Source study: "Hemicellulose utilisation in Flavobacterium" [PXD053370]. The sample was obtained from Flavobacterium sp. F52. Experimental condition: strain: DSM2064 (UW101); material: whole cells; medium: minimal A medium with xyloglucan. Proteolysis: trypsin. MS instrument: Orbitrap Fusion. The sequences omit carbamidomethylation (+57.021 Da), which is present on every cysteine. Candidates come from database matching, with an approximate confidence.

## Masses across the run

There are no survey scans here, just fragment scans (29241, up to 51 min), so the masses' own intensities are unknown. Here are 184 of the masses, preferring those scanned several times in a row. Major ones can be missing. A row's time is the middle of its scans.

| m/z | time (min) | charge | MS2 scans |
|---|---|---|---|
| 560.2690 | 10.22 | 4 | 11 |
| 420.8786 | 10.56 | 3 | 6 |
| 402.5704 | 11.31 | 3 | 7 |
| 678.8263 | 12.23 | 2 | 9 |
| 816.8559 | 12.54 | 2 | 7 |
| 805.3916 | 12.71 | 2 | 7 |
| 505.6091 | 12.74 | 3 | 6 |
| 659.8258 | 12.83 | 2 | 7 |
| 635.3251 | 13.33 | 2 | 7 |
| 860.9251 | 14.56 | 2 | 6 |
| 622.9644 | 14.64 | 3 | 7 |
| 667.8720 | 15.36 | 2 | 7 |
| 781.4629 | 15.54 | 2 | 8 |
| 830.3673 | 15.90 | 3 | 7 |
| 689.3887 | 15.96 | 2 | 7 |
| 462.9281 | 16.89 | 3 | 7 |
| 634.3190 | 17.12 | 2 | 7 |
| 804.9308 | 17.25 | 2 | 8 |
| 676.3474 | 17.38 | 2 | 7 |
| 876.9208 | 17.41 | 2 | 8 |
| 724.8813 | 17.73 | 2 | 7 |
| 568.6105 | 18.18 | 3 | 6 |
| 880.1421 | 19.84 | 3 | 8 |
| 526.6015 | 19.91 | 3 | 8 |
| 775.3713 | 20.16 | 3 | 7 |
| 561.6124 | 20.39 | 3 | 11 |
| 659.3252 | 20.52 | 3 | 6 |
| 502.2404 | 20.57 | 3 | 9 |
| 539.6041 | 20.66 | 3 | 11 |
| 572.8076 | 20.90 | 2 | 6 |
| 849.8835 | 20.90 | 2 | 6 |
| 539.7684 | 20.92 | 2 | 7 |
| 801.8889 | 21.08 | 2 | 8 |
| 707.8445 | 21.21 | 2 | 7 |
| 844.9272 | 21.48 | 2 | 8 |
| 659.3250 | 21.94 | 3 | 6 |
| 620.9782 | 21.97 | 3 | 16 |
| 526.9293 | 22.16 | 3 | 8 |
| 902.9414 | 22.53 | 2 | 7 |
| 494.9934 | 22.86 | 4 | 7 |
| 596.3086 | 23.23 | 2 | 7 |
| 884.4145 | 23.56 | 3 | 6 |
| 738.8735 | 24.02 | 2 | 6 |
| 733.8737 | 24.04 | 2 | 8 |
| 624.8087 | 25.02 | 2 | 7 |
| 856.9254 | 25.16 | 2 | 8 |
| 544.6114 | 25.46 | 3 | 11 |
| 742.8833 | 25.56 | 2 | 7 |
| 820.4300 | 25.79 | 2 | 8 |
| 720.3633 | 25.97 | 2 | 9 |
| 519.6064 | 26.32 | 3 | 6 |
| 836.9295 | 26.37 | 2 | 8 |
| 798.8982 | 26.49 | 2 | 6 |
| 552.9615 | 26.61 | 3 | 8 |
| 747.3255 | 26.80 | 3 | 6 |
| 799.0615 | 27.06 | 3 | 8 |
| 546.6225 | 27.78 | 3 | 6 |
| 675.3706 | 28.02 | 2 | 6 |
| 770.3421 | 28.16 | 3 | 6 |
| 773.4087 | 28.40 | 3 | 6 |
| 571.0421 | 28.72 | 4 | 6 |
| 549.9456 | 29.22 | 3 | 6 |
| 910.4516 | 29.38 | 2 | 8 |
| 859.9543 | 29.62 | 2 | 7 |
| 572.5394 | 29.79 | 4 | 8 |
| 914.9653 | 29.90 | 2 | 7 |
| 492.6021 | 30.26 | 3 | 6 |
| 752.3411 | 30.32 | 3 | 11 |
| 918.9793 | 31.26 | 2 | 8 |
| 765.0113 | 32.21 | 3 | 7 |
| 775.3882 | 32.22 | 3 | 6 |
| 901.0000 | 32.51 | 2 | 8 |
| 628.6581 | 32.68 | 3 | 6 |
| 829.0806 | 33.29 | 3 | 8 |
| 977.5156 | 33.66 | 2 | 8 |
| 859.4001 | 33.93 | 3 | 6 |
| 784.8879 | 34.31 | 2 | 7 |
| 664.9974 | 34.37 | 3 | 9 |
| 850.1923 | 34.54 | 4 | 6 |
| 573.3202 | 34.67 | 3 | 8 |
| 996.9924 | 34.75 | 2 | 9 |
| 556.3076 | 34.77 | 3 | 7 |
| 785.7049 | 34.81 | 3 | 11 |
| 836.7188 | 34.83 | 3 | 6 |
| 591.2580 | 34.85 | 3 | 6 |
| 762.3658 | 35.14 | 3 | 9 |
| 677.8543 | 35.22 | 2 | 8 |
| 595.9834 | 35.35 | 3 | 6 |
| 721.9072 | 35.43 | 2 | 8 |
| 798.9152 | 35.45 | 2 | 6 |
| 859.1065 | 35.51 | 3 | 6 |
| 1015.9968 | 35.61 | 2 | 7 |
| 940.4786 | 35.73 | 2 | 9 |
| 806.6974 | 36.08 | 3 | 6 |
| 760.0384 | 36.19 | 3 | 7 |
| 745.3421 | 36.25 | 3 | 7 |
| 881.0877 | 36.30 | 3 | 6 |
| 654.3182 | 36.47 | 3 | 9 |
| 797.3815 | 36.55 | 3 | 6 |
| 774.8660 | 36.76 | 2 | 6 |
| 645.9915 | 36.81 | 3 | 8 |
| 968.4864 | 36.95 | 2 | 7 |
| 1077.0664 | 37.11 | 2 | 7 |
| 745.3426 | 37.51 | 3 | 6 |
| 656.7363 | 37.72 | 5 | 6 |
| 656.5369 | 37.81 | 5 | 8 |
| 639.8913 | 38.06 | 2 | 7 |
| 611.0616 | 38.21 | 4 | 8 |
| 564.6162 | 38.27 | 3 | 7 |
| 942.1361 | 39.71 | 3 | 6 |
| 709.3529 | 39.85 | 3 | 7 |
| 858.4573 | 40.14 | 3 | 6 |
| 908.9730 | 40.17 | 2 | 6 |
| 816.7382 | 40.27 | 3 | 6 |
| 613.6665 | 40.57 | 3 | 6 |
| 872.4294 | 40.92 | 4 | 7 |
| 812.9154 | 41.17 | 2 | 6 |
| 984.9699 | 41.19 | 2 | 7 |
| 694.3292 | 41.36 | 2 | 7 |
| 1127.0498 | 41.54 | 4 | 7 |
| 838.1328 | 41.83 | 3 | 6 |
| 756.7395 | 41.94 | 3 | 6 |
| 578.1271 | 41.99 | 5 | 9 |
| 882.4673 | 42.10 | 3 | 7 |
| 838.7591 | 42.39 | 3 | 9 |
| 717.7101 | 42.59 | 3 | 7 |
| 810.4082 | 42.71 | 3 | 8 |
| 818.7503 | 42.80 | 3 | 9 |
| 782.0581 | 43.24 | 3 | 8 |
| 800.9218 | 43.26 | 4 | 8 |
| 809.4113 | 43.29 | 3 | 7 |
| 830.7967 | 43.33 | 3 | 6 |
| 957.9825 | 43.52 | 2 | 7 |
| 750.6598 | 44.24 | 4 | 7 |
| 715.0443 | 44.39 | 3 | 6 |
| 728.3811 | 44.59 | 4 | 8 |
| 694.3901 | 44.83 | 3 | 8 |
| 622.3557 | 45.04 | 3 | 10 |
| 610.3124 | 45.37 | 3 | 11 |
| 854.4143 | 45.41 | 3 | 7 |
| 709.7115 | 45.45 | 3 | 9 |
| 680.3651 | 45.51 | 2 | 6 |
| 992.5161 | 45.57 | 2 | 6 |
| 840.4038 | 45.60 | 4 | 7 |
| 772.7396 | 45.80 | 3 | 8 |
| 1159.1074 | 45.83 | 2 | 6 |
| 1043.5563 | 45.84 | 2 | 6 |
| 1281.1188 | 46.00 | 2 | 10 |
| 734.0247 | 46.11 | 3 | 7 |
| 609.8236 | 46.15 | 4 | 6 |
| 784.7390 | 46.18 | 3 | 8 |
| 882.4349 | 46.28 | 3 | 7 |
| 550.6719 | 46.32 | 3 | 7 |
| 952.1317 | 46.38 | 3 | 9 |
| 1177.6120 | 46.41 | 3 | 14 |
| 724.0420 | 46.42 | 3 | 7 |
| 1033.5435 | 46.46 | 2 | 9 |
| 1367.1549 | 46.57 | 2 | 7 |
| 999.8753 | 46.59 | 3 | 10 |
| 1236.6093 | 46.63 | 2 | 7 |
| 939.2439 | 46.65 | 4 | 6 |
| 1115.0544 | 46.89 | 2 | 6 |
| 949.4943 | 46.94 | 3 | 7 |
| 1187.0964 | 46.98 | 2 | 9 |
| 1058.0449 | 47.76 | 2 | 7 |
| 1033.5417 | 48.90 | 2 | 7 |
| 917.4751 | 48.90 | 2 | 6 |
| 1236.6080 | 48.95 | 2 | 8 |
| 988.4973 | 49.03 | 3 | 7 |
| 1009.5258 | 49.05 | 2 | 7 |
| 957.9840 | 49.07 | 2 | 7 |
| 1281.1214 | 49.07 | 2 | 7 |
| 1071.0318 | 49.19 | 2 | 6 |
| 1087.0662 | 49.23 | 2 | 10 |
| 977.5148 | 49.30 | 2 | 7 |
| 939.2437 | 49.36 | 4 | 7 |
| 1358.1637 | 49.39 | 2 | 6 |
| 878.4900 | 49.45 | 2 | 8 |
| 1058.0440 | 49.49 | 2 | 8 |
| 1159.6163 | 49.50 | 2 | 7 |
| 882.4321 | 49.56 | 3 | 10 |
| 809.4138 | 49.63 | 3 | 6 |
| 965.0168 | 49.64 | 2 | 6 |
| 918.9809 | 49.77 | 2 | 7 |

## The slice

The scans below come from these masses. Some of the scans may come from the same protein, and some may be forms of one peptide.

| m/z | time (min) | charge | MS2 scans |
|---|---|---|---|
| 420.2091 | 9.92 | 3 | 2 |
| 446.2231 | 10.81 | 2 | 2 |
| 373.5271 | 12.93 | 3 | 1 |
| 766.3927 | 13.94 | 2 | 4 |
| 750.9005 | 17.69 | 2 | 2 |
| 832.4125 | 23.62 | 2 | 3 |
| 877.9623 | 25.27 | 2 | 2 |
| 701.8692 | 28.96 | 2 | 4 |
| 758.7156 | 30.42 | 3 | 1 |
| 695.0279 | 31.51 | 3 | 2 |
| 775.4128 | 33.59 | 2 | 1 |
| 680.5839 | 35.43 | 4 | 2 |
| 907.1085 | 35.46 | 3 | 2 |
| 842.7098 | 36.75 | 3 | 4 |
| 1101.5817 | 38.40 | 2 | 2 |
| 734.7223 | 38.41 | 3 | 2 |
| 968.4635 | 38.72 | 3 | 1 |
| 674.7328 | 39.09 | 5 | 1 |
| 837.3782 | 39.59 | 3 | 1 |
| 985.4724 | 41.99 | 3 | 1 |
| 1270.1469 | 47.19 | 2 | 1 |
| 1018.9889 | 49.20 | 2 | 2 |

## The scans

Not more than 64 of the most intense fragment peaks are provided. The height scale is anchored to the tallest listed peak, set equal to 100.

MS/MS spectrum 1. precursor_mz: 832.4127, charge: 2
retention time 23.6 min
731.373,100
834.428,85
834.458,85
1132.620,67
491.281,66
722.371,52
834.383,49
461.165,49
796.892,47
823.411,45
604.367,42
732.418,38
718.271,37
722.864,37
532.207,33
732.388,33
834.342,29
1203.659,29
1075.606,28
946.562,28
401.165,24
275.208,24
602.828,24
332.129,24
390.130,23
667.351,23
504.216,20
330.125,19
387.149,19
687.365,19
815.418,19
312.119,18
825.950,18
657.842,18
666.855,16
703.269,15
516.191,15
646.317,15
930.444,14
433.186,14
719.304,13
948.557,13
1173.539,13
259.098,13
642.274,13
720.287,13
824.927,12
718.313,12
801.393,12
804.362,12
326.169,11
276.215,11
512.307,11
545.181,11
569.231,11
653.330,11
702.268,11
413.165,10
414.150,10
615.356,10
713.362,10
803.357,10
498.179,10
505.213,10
Fragment matches: 275.208 y2 | 491.281 y4 | 604.367 y5 | 732.418 y6 | 946.562 y8 | 1075.606 y9 | 1132.620 y10 | 1203.659 y11 | 666.855 y12++ | 731.373 y13++ | 796.892 y14++ | 332.129 b3 | 461.165 b4 | 532.207 b5 | 718.271 b7 | 1173.539 b11 | 657.842 y12-H2O++ | 722.371 y13-H2O++ | 722.864 y13-NH3++ | 504.216 a5 | 823.411 precursor-H2O++ | 387.149 internal EEAG | 390.130 internal MEE | 667.351 y12++ isotope
Proposed peptide: AMEEAGEITQITDKK
Est. probability: 0.99

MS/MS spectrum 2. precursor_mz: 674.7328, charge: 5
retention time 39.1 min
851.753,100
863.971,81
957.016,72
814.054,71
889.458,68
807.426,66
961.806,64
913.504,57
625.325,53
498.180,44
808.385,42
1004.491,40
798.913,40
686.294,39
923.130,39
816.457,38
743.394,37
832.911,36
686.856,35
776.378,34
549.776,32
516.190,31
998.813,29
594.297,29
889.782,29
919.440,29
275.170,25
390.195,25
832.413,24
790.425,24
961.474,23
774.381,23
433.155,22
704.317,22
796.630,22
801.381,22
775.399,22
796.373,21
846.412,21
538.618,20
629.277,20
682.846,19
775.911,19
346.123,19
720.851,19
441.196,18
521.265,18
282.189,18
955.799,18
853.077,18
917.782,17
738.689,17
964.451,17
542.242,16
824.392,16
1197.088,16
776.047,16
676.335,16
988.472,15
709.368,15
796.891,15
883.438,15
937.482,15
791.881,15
Fragment matches: 275.170 y2 | 390.195 y3 | 790.425 y7 | 521.265 y9++ | 549.776 y10++ | 720.851 y13++ | 919.440 y16++ | 776.047 y20+++ | 814.054 y21+++ | 851.753 y22+++ | 889.458 y23+++ | 923.130 y24+++ | 961.474 y25+++ | 1004.491 y26+++ | 704.317 b7 | 686.294 b7-H2O | 883.438 b16-NH3++ | 346.123 internal TED | 433.155 internal STED | 776.378 y20+++ isotope | 961.806 y25+++ isotope
Proposed peptide: AVSTEDTIINLTHHSYFNLDGHNTSVLDQK
Est. probability: 0.90

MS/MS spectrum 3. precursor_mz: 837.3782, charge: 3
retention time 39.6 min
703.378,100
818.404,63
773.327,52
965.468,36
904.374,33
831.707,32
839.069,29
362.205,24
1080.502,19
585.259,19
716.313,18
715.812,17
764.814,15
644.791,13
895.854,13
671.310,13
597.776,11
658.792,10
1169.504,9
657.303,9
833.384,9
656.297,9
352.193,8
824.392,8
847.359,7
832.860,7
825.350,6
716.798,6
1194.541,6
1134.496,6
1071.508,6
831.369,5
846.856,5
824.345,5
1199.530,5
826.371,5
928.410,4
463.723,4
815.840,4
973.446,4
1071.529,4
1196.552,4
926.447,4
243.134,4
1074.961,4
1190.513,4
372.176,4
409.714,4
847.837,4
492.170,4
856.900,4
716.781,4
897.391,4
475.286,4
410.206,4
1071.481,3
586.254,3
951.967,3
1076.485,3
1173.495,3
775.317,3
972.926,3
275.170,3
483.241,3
Fragment matches: 275.170 y2 | 362.205 y3 | 475.286 y4 | 703.378 y6 | 352.193 y6++ | 818.404 y7 | 965.468 y8 | 483.241 y8++ | 1080.502 y9 | 1194.541 y10 | 597.776 y10++ | 671.310 y11++ | 1134.496 y19++ | 243.134 b2 | 372.176 b3 | 656.297 b5 | 824.392 b7 | 1169.504 b10 | 585.259 b10++ | 658.792 b11++ | 715.812 b12++ | 773.327 b13++ | 846.856 b14++ | 904.374 b15++ | 1074.961 b18++ | 1190.513 y20-NH3++ | 764.814 b13-NH3++ | 895.854 b15-NH3++ | 1173.495 b20-H2O++ | 831.369 precursor-H2O+++ | 831.707 precursor-NH3+++ | 492.170 internal DFND | 716.313 b12++ isotope | 847.359 b14++ isotope
Proposed peptide: IEEFHPATEDFNDFDPMLSQK
Est. probability: 0.99

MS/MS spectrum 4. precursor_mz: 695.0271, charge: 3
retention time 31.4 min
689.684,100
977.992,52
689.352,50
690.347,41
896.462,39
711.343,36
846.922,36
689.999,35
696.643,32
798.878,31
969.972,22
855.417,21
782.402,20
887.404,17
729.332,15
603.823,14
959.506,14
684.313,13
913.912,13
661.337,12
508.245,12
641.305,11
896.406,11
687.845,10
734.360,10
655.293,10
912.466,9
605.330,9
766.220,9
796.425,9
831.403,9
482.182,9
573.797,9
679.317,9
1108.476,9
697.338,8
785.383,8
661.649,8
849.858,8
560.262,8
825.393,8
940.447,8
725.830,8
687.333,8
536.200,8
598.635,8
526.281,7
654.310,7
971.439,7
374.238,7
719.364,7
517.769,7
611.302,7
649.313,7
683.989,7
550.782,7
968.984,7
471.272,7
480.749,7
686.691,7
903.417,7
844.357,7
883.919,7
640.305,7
Fragment matches: 374.238 y3 | 603.823 y10++ | 661.337 y11++ | 782.402 y13++ | 846.922 y14++ | 896.462 y15++ | 977.992 y16++ | 649.313 b5 | 734.360 b12++ | 798.878 b13++ | 855.417 b14++ | 968.984 b16++ | 689.352 precursor-NH3+++ | 689.684 precursor-NH3+++ isotope
Proposed peptide: KYVEEIDRESAFEILNK
Est. probability: 0.99

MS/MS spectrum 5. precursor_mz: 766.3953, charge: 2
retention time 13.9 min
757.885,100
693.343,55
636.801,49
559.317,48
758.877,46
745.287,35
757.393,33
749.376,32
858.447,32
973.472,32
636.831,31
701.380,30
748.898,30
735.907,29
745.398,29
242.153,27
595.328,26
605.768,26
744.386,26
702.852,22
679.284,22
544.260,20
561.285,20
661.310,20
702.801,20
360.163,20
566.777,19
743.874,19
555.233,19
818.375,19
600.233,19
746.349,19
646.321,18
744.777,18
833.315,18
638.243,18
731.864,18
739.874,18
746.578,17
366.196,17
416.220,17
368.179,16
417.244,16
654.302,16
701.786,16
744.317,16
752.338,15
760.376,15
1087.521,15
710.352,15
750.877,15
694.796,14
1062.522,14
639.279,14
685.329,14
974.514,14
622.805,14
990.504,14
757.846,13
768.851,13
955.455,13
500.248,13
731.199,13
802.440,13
Fragment matches: 559.317 y5 | 636.831 y11++ | 858.447 b7 | 973.472 b8 | 1087.521 b9 | 544.260 b9++ | 636.801 b11++ | 693.343 b12++ | 955.455 b8-H2O | 757.393 precursor-H2O++ | 757.885 precursor-NH3++ | 500.248 internal REDV
Proposed peptide: MKREDVVDNANIK
Est. probability: 0.99

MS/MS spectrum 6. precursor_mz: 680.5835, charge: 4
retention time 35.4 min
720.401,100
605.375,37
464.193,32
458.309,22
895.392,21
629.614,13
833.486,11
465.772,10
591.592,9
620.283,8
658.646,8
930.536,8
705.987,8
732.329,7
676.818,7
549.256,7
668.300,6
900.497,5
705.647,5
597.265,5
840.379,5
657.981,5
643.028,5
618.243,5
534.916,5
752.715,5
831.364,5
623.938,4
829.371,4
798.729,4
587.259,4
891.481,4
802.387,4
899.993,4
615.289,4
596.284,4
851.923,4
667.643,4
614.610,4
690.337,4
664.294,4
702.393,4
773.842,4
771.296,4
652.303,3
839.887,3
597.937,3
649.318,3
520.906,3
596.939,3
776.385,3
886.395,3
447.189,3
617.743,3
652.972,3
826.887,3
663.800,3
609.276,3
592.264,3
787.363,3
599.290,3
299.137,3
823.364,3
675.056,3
Fragment matches: 458.309 y4 | 605.375 y5 | 720.401 y6 | 833.486 y7 | 930.536 y8 | 465.772 y8++ | 752.715 y19+++ | 464.193 b3 | 617.743 b9++ | 773.842 b12++ | 831.364 b13++ | 895.392 b14++ | 597.265 b14+++ | 629.614 b15+++ | 705.647 b17+++ | 702.393 y6-H2O | 886.395 b14-H2O++ | 299.137 a2 | 771.296 internal PEYEDH | 618.243 b9++ isotope | 705.987 b17+++ isotope
Proposed peptide: YYHPEYEDHLKADQPLDFGLIR
Est. probability: 0.90

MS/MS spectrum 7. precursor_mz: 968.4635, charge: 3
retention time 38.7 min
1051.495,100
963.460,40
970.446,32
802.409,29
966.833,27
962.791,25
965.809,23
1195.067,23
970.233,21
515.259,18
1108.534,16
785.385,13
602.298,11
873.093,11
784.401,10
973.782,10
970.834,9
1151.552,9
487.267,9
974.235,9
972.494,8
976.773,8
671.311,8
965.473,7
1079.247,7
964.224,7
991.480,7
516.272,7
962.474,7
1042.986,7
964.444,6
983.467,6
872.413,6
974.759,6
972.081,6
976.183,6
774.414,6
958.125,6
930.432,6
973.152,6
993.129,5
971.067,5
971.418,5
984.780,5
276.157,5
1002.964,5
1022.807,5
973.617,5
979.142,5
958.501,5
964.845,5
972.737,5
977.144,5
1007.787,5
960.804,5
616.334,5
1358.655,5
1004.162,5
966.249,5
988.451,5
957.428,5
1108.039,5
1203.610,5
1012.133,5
Fragment matches: 276.157 y2 | 872.413 y16++ | 1002.964 y18++ | 1051.495 y19++ | 1108.039 y20++ | 1151.552 y21++ | 1195.067 y22++ | 515.259 b4 | 602.298 b5 | 802.409 b7 | 1042.986 y19-NH3++ | 671.311 b6-H2O | 784.401 b7-H2O | 785.385 b7-NH3 | 487.267 a4 | 774.414 a7 | 962.474 precursor-H2O+++ | 962.791 precursor-NH3+++
Proposed peptide: WTNISSLPFNSPNYSVEHPALSADEK
Est. probability: 0.90

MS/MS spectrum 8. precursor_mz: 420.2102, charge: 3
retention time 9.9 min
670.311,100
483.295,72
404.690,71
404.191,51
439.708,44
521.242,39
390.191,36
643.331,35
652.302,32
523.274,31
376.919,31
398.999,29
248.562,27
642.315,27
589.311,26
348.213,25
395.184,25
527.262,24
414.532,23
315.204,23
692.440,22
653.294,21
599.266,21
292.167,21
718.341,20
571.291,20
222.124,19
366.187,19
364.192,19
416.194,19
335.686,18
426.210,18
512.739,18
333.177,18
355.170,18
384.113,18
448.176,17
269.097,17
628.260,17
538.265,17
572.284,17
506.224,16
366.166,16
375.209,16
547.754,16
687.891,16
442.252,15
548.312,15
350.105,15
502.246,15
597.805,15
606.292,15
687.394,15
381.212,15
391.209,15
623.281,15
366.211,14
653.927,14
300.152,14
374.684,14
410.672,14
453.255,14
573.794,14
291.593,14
Fragment matches: 381.212 y3 | 589.311 y5 | 599.266 b5 | 670.311 b6 | 404.191 b7++ | 439.708 b8++ | 521.242 b9++ | 364.192 y3-NH3 | 572.284 y5-NH3 | 643.331 y6-NH3 | 652.302 b6-H2O | 653.294 b6-NH3 | 395.184 b7-H2O++ | 547.754 b10-H2O++ | 642.315 a6 | 414.532 precursor-NH3+++
Proposed peptide: RPEESAHAYAK
Est. probability: 0.98

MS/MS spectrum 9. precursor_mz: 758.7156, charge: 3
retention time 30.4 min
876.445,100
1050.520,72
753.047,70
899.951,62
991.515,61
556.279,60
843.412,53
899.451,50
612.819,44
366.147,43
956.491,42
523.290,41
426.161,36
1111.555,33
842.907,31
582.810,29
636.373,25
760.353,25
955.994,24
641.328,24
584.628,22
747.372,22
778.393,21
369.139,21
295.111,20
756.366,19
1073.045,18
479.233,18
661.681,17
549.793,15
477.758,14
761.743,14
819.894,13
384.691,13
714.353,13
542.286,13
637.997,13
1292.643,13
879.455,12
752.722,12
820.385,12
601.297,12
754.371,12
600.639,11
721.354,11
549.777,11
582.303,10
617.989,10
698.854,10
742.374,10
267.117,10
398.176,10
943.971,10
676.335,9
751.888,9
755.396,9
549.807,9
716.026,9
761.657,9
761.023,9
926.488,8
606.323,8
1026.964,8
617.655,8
Fragment matches: 523.290 y4 | 636.373 y5 | 879.455 y7 | 1050.520 y9 | 582.303 y10++ | 1292.643 y11 | 384.691 b7++ | 1111.555 b10 | 556.279 b10++ | 612.819 b11++ | 641.328 b12++ | 819.894 b15++ | 876.445 b16++ | 943.971 y16-NH3++ | 752.722 precursor-H2O+++ | 753.047 precursor-NH3+++
Proposed peptide: ANKGPHYTLEIGNDQIFQTK
Est. probability: 0.90

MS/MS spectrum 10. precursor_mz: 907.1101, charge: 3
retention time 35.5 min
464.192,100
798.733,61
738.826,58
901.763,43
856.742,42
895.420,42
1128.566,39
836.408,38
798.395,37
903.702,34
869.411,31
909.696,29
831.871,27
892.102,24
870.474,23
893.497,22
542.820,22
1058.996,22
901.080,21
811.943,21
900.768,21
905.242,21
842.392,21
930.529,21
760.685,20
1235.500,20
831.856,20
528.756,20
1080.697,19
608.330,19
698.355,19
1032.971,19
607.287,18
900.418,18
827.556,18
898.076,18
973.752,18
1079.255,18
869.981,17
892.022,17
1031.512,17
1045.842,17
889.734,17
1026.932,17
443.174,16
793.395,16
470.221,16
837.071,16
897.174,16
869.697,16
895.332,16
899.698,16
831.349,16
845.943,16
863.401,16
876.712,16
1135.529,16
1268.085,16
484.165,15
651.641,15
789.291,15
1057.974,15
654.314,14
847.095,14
Same neutral mass as scan 6, in a different charge state and at about the same time. Recurring here: that scan's b3, b13++ and y8.
Fragment matches: 930.529 y8 | 811.943 y14++ | 1128.566 y19++ | 798.395 y20+++ | 464.192 b3 | 831.349 b13++ | 1057.974 b17++ | 798.733 y20+++ isotope | 831.856 b13++ isotope
Proposed peptide: YYHPEYEDHLKADQPLDFGLIR
Est. probability: 0.60
Alternatives: something unlisted (0.40)

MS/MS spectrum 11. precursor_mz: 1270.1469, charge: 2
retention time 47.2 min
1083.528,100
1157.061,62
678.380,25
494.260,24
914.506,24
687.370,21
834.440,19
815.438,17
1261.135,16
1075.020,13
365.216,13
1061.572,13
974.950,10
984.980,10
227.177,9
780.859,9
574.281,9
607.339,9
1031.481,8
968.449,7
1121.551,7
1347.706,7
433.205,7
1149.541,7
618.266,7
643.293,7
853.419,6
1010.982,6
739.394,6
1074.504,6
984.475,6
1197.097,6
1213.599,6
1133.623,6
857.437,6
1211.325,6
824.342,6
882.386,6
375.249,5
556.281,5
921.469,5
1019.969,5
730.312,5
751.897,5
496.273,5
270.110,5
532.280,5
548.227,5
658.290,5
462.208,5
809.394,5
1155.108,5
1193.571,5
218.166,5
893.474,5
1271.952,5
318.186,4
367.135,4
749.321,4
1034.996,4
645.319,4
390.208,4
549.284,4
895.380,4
Fragment matches: 365.216 y3 | 494.260 y4 | 607.339 y5 | 678.380 y6 | 815.438 y7 | 914.506 y8 | 1061.572 y9 | 1347.706 y12 | 853.419 y16++ | 984.475 y18++ | 1034.996 y19++ | 1083.528 y20++ | 1157.061 y21++ | 1213.599 y22++ | 227.177 b2 | 687.370 b6 | 834.440 b7 | 921.469 b8 | 1121.551 b10 | 1197.097 b22++ | 1074.504 y20-H2O++ | 1075.020 y20-NH3++ | 893.474 a8 | 1261.135 precursor-H2O++ | 984.980 y18++ isotope
Proposed peptide: ILFPTDFSEAATNAFVHALEFAK
Est. probability: 0.99

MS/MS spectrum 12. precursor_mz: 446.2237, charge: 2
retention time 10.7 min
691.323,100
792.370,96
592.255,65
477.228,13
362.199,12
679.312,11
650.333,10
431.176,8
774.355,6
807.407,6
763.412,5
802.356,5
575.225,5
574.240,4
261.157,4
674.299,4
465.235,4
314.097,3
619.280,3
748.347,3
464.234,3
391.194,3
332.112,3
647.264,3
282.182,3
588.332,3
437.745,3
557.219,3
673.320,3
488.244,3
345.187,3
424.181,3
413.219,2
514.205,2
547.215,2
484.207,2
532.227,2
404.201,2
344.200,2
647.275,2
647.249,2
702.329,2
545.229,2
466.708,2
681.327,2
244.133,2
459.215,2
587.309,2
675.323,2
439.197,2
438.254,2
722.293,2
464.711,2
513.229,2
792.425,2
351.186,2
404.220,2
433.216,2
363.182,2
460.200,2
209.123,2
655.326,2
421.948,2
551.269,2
Fragment matches: 261.157 y2 | 362.199 y3 | 477.228 y4 | 592.255 y5 | 691.323 y6 | 792.370 y7 | 459.215 y4-H2O | 460.200 y4-NH3 | 574.240 y5-H2O | 575.225 y5-NH3 | 674.299 y6-NH3 | 774.355 y7-H2O | 282.182 b3-H2O | 431.176 internal TVDD
Proposed peptide: VTVDDTNK
Est. probability: 0.99

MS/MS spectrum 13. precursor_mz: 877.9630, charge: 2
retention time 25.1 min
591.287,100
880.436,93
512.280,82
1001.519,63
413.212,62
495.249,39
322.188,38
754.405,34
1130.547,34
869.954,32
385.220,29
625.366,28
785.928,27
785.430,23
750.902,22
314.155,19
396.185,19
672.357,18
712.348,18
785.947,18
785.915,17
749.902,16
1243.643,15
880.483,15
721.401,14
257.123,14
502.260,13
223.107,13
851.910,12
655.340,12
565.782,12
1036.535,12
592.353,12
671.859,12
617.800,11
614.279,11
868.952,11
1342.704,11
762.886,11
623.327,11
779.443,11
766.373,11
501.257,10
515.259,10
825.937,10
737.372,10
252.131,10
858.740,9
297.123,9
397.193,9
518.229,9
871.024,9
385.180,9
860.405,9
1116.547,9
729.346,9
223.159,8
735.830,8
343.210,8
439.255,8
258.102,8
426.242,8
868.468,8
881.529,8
Fragment matches: no assignments
Proposed peptide: not identified
Some peaks fit a peptide that may have been co-isolated: NAAGVVIQPNAKPGDFR, charge 2, m/z 877.47; its peaks: 257.123 b3 | 322.188 y2 | 413.212 b5 | 512.280 b6 | 591.287 y5 | 625.366 b7 | 1001.519 y9

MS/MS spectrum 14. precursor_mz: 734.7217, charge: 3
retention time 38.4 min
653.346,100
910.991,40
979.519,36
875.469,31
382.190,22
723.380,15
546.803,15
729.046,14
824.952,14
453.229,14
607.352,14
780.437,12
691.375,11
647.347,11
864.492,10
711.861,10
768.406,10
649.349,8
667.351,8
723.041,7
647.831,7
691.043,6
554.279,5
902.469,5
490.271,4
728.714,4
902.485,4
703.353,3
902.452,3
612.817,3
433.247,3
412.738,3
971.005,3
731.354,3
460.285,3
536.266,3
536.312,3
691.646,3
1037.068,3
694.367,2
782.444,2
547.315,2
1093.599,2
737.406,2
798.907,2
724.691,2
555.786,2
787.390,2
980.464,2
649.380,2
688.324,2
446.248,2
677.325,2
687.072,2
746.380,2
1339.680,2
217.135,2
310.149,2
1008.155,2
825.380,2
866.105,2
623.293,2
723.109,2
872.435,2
Fragment matches: 460.285 y4 | 607.352 y5 | 864.492 y7 | 979.519 y8 | 490.271 y8++ | 546.803 y9++ | 647.831 y11++ | 711.861 y12++ | 768.406 y13++ | 824.952 y14++ | 875.469 y15++ | 910.991 y16++ | 653.346 y17+++ | 691.043 y18+++ | 382.190 b3 | 453.229 b4 | 554.279 b5 | 667.351 b6 | 780.437 b7 | 555.786 b10++ | 703.353 y12-NH3++ | 902.485 y16-NH3++ | 971.005 y17-NH3++ | 536.266 b5-H2O | 649.349 b6-H2O | 446.248 b8-NH3++ | 217.135 a2 | 728.714 precursor-H2O+++ | 729.046 precursor-NH3+++ | 310.149 internal HAT | 433.247 internal FSVV | 691.375 y18+++ isotope
Proposed peptide: MIHATILQSDLDKEFSVVR
Est. probability: 0.99

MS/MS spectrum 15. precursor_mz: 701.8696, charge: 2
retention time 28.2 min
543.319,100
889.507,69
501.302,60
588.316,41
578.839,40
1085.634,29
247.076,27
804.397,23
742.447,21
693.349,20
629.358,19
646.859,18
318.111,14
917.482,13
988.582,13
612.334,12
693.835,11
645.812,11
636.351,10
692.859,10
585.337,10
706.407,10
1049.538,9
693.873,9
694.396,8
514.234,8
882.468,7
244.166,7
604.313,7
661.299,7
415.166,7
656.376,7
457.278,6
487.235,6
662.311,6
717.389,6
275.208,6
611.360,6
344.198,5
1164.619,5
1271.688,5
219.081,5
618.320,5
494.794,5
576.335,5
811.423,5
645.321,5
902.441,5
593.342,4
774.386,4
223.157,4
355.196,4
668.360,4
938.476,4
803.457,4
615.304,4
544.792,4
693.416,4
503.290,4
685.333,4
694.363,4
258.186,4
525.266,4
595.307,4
Fragment matches: 275.208 y2 | 501.302 y4 | 629.358 y5 | 742.447 y6 | 889.507 y7 | 988.582 y8 | 494.794 y8++ | 1085.634 y9 | 543.319 y9++ | 578.839 y10++ | 1271.688 y11 | 636.351 y11++ | 247.076 b2 | 318.111 b3 | 415.166 b4 | 514.234 b5 | 661.299 b6 | 774.386 b7 | 902.441 b8 | 612.334 y5-NH3 | 219.081 a2 | 692.859 precursor-H2O++ | 344.198 internal PVF | 355.196 internal PEK | 457.278 internal PVFL | 585.337 internal PVFLQ
Proposed peptide: MDAPVFLQPEKK
Est. probability: 0.99

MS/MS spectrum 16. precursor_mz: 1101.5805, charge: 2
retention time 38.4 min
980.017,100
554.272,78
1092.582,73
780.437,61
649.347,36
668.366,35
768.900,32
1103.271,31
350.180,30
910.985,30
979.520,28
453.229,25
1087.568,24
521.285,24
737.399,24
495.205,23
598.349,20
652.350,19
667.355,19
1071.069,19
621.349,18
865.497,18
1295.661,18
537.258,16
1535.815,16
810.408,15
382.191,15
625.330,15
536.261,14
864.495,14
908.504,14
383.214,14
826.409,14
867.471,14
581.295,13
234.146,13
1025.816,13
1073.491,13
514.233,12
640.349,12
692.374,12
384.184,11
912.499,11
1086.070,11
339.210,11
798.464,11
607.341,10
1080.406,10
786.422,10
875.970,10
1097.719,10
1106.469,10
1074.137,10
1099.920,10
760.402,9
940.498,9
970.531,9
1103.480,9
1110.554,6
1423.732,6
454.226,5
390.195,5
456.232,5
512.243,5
Same neutral mass as scan 14, in a different charge state and at about the same time. Recurring here: that scan's b3, b4, b5, b6, b7, y7, y8 and y16++.
Fragment matches: 864.495 y7 | 979.520 y8 | 1535.815 y13 | 910.985 y16++ | 382.191 b3 | 453.229 b4 | 554.272 b5 | 667.355 b6 | 780.437 b7 | 908.504 b8 | 1110.554 b10 | 970.531 y17-H2O++ | 536.261 b5-H2O | 649.347 b6-H2O | 1092.582 precursor-H2O++
Proposed peptide: MIHATILQSDLDKEFSVVR
Est. probability: 0.99

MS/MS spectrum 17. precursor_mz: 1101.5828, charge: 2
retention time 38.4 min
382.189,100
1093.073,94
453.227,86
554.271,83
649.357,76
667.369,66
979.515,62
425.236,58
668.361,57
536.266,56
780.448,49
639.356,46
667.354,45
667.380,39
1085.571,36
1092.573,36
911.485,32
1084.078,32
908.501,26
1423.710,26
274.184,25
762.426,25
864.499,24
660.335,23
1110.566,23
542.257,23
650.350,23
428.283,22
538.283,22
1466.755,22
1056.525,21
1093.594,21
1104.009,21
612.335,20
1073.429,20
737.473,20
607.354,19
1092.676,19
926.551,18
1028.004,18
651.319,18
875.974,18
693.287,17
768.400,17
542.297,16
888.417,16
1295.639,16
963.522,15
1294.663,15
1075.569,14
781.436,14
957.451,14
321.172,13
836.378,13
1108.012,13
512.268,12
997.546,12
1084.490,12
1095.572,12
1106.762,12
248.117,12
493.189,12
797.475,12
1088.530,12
The same precursor as scan 16 and at about the same time. Recurring here: scan 16's b4, b5, b6, b7, b8, b10, y7 and y8.
Fragment matches: 274.184 y2 | 607.354 y5 | 864.499 y7 | 979.515 y8 | 1294.663 y11 | 768.400 y13++ | 382.189 b3 | 453.227 b4 | 554.271 b5 | 667.354 b6 | 780.448 b7 | 908.501 b8 | 1110.566 b10 | 612.335 b11++ | 1466.755 b13 | 1075.569 y9-NH3 | 538.283 y9-NH3++ | 536.266 b5-H2O | 649.357 b6-H2O | 762.426 b7-H2O | 1092.573 precursor-H2O++ | 1093.073 precursor-NH3++
Proposed peptide: MIHATILQSDLDKEFSVVR
Est. probability: 0.99

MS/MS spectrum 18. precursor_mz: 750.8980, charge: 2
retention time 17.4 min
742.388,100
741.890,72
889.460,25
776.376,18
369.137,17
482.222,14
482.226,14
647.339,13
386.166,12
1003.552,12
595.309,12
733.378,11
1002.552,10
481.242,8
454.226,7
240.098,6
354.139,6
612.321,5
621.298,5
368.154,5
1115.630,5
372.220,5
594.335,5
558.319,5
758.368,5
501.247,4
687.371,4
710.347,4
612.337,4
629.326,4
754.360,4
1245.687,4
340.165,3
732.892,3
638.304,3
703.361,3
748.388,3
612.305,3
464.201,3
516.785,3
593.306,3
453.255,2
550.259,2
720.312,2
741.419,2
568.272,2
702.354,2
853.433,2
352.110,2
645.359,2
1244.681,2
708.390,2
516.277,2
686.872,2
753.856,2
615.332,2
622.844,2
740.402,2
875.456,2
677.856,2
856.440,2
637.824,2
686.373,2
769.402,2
Fragment matches: 647.339 y5 | 776.376 y6 | 889.460 y7 | 1002.552 y8 | 1115.630 y9 | 558.319 y9++ | 1244.681 y10 | 622.844 y10++ | 686.872 y11++ | 386.166 b3 | 612.337 b5 | 677.856 b11++ | 372.220 y3-NH3 | 629.326 y5-H2O | 758.368 y6-H2O | 240.098 b2-NH3 | 368.154 b3-H2O | 369.137 b3-NH3 | 481.242 b4-H2O | 482.226 b4-NH3 | 594.335 b5-H2O | 595.309 b5-NH3 | 708.390 b6-NH3 | 741.890 precursor-H2O++ | 742.388 precursor-NH3++ | 1003.552 y8 isotope
Proposed peptide: QQEIIIEEENKK
Est. probability: 0.99

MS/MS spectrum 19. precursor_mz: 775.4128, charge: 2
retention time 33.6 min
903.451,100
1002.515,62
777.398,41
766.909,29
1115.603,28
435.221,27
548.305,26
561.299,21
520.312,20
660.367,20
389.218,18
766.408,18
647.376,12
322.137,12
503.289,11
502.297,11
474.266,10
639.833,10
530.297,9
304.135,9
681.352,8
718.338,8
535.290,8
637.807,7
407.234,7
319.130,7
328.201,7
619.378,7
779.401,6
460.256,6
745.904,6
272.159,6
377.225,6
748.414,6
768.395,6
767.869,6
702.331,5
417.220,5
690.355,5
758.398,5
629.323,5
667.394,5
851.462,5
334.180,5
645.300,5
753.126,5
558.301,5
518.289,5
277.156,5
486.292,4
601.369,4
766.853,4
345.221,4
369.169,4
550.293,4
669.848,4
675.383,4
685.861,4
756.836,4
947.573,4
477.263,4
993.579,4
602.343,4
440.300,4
Fragment matches: 345.221 y3 | 474.266 y4 | 561.299 y5 | 660.367 y6 | 903.451 y8 | 1002.515 y9 | 1115.603 y10 | 558.301 y10++ | 639.833 y11++ | 690.355 y12++ | 272.159 b3 | 435.221 b4 | 548.305 b5 | 647.376 b6 | 328.201 y3-NH3 | 681.352 y12-H2O++ | 417.220 b4-H2O | 530.297 b5-H2O | 758.398 b7-H2O | 520.312 a5 | 619.378 a6 | 766.408 precursor-H2O++ | 766.909 precursor-NH3++ | 322.137 internal GTY
Proposed peptide: IGTYLVENVSEVAR
Est. probability: 0.99

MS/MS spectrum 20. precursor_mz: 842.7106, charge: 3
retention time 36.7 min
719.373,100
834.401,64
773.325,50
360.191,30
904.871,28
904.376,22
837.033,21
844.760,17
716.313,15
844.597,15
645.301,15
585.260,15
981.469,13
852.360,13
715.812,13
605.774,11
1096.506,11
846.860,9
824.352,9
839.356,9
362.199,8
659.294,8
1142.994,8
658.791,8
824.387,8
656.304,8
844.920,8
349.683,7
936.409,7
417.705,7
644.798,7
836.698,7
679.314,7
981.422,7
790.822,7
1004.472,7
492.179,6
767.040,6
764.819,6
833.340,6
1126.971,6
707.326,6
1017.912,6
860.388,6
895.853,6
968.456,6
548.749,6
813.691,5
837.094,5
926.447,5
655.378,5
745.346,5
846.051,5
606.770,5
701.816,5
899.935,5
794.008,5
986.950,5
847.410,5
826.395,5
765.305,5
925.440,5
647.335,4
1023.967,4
Relative to scan 3, the neutral mass is about 16.00 Da heavier. Recurring here: scan 3's b7, b10++, b11++, b12++, b13++, b14++, b15++ and y3. Shifted by that mass, divided by the ion's charge: scan 3's y6 to 719.373, y6++ to 360.191, y7 to 834.401, y8 to 981.469, y9 to 1096.506.
Fragment matches: 362.199 y3 | 719.373 y6 | 360.191 y6++ | 834.401 y7 | 417.705 y7++ | 981.469 y8 | 1096.506 y9 | 548.749 y9++ | 605.774 y10++ | 679.314 y11++ | 656.304 b5 | 824.387 b7 | 925.440 b8 | 585.260 b10++ | 658.791 b11++ | 715.812 b12++ | 773.325 b13++ | 846.860 b14++ | 904.376 b15++ | 655.378 y6-CH4SO | 764.819 b13-NH3++ | 895.853 b15-NH3++ | 1017.912 b17-NH3++ | 836.698 precursor-H2O+++ | 837.033 precursor-NH3+++ | 659.294 b11++ isotope | 716.313 b12++ isotope | 904.871 b15++ isotope | 926.447 b8 isotope
Proposed peptide: IEEFHPATEDFNDFDPM(ox)LSQK
Est. probability: 0.99

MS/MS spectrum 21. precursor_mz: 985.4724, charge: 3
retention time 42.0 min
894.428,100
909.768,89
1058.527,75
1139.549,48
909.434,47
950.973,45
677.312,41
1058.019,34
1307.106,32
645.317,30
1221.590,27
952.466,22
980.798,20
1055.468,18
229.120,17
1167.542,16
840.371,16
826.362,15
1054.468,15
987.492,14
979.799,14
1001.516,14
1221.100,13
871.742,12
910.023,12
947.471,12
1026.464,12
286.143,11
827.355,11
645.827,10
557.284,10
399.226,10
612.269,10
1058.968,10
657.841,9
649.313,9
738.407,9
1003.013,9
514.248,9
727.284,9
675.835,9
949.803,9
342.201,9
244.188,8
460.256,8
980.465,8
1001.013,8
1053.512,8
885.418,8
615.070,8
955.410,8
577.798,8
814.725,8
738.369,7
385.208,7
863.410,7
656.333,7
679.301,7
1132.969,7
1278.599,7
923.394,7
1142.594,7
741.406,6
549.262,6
Fragment matches: 557.284 y5 | 741.406 y7 | 656.333 y12++ | 894.428 y16++ | 950.973 y17++ | 1058.019 y19++ | 1139.549 y20++ | 1221.100 y21++ | 1278.599 y22++ | 1307.106 y23++ | 871.742 y23+++ | 909.434 y24+++ | 229.120 b2 | 342.201 b3 | 399.226 b4 | 514.248 b5 | 677.312 b6 | 840.371 b7 | 955.410 b8 | 1054.468 b9 | 1167.542 b10 | 885.418 y16-H2O++ | 649.313 a6 | 979.799 precursor-NH3+++ | 460.256 internal QFIA | 909.768 y24+++ isotope | 1055.468 b9 isotope | 1058.527 y19++ isotope
Proposed peptide: DILGDYYDVLPTDYGTHQFIAPTDPK
Est. probability: 0.90

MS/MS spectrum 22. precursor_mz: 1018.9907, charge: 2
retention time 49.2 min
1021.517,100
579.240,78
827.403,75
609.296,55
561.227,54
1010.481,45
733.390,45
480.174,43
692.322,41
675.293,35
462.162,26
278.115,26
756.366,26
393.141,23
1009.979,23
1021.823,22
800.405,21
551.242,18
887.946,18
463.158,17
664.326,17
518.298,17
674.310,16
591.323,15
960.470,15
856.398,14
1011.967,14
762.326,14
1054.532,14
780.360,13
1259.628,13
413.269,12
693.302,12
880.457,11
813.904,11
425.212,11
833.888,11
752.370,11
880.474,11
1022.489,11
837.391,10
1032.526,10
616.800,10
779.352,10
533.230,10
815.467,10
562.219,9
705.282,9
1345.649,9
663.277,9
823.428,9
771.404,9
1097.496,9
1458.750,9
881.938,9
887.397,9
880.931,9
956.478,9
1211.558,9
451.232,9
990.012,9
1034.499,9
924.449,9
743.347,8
Fragment matches: 451.232 y3 | 609.296 y5 | 756.366 y6 | 827.403 y7 | 1054.532 y9 | 1345.649 y12 | 1458.750 y13 | 278.115 b2 | 393.141 b3 | 480.174 b4 | 579.240 b5 | 692.322 b6 | 779.352 b7 | 1097.496 b10 | 664.326 y12-H2O++ | 813.904 y15-H2O++ | 462.162 b4-H2O | 561.227 b5-H2O | 562.219 b5-NH3 | 674.310 b6-H2O | 675.293 b6-NH3 | 762.326 b7-NH3 | 551.242 a5 | 1009.979 precursor-H2O++ | 1010.481 precursor-NH3++
Proposed peptide: NYDSVLSGFNIAFGTEFR
Est. probability: 0.99

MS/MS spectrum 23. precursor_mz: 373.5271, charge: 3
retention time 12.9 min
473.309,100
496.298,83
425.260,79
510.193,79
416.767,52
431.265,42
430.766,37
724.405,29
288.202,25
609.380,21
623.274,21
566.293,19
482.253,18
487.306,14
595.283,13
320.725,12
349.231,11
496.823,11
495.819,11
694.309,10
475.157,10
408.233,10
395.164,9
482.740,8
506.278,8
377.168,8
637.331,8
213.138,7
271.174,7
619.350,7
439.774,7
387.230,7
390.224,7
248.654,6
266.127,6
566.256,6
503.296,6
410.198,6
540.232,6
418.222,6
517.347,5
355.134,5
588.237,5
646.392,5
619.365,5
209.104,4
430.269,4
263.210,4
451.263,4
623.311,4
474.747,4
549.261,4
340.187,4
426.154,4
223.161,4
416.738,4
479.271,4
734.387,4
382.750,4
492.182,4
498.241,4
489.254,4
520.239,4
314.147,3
Fragment matches: 288.202 y2 | 425.260 y3 | 213.138 y3++ | 496.298 y4 | 248.654 y4++ | 609.380 y5 | 724.405 y6 | 266.127 b2 | 395.164 b3 | 510.193 b4 | 623.274 b5 | 694.309 b6 | 271.174 y2-NH3 | 408.233 y3-NH3 | 479.271 y4-NH3 | 418.222 y7-H2O++ | 482.253 y8-H2O++ | 482.740 y8-NH3++ | 492.182 b4-H2O | 595.283 a5 | 209.104 internal AH
Proposed peptide: HQEDLAHIR
Est. probability: 0.99

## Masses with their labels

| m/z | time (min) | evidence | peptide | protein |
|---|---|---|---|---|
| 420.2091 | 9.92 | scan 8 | RPEESAHAYAK | - |
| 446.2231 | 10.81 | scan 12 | VTVDDTNK | - |
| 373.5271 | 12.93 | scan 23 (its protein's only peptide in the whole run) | HQEDLAHIR | Uncharacterized protein (A0ABY0M072) (rests on one peptide) |
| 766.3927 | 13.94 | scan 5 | MKREDVVDNANIK | - |
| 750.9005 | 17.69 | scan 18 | QQEIIIEEENKK | - |
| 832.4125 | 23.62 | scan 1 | AMEEAGEITQITDKK | - |
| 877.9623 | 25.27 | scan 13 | unknown | - |
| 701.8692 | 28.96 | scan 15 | MDAPVFLQPEKK | - |
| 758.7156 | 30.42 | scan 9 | ANKGPHYTLEIGNDQIFQTK | - |
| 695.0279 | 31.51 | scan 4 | KYVEEIDRESAFEILNK | - |
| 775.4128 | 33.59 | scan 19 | IGTYLVENVSEVAR | - |
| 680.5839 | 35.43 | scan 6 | YYHPEYEDHLKADQPLDFGLIR | - |
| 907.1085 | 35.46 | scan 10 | YYHPEYEDHLKADQPLDFGLIR (uncertain) | - |
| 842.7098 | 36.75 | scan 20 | IEEFHPATEDFNDFDPM(ox)LSQK | - |
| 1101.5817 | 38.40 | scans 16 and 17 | MIHATILQSDLDKEFSVVR | - |
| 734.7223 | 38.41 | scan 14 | MIHATILQSDLDKEFSVVR | - |
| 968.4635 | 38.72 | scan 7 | WTNISSLPFNSPNYSVEHPALSADEK | - |
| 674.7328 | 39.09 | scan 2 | AVSTEDTIINLTHHSYFNLDGHNTSVLDQK | - |
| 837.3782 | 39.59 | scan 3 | IEEFHPATEDFNDFDPMLSQK | - |
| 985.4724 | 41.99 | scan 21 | DILGDYYDVLPTDYGTHQFIAPTDPK | - |
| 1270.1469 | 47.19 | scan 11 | ILFPTDFSEAATNAFVHALEFAK | - |
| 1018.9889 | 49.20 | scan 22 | NYDSVLSGFNIAFGTEFR | - |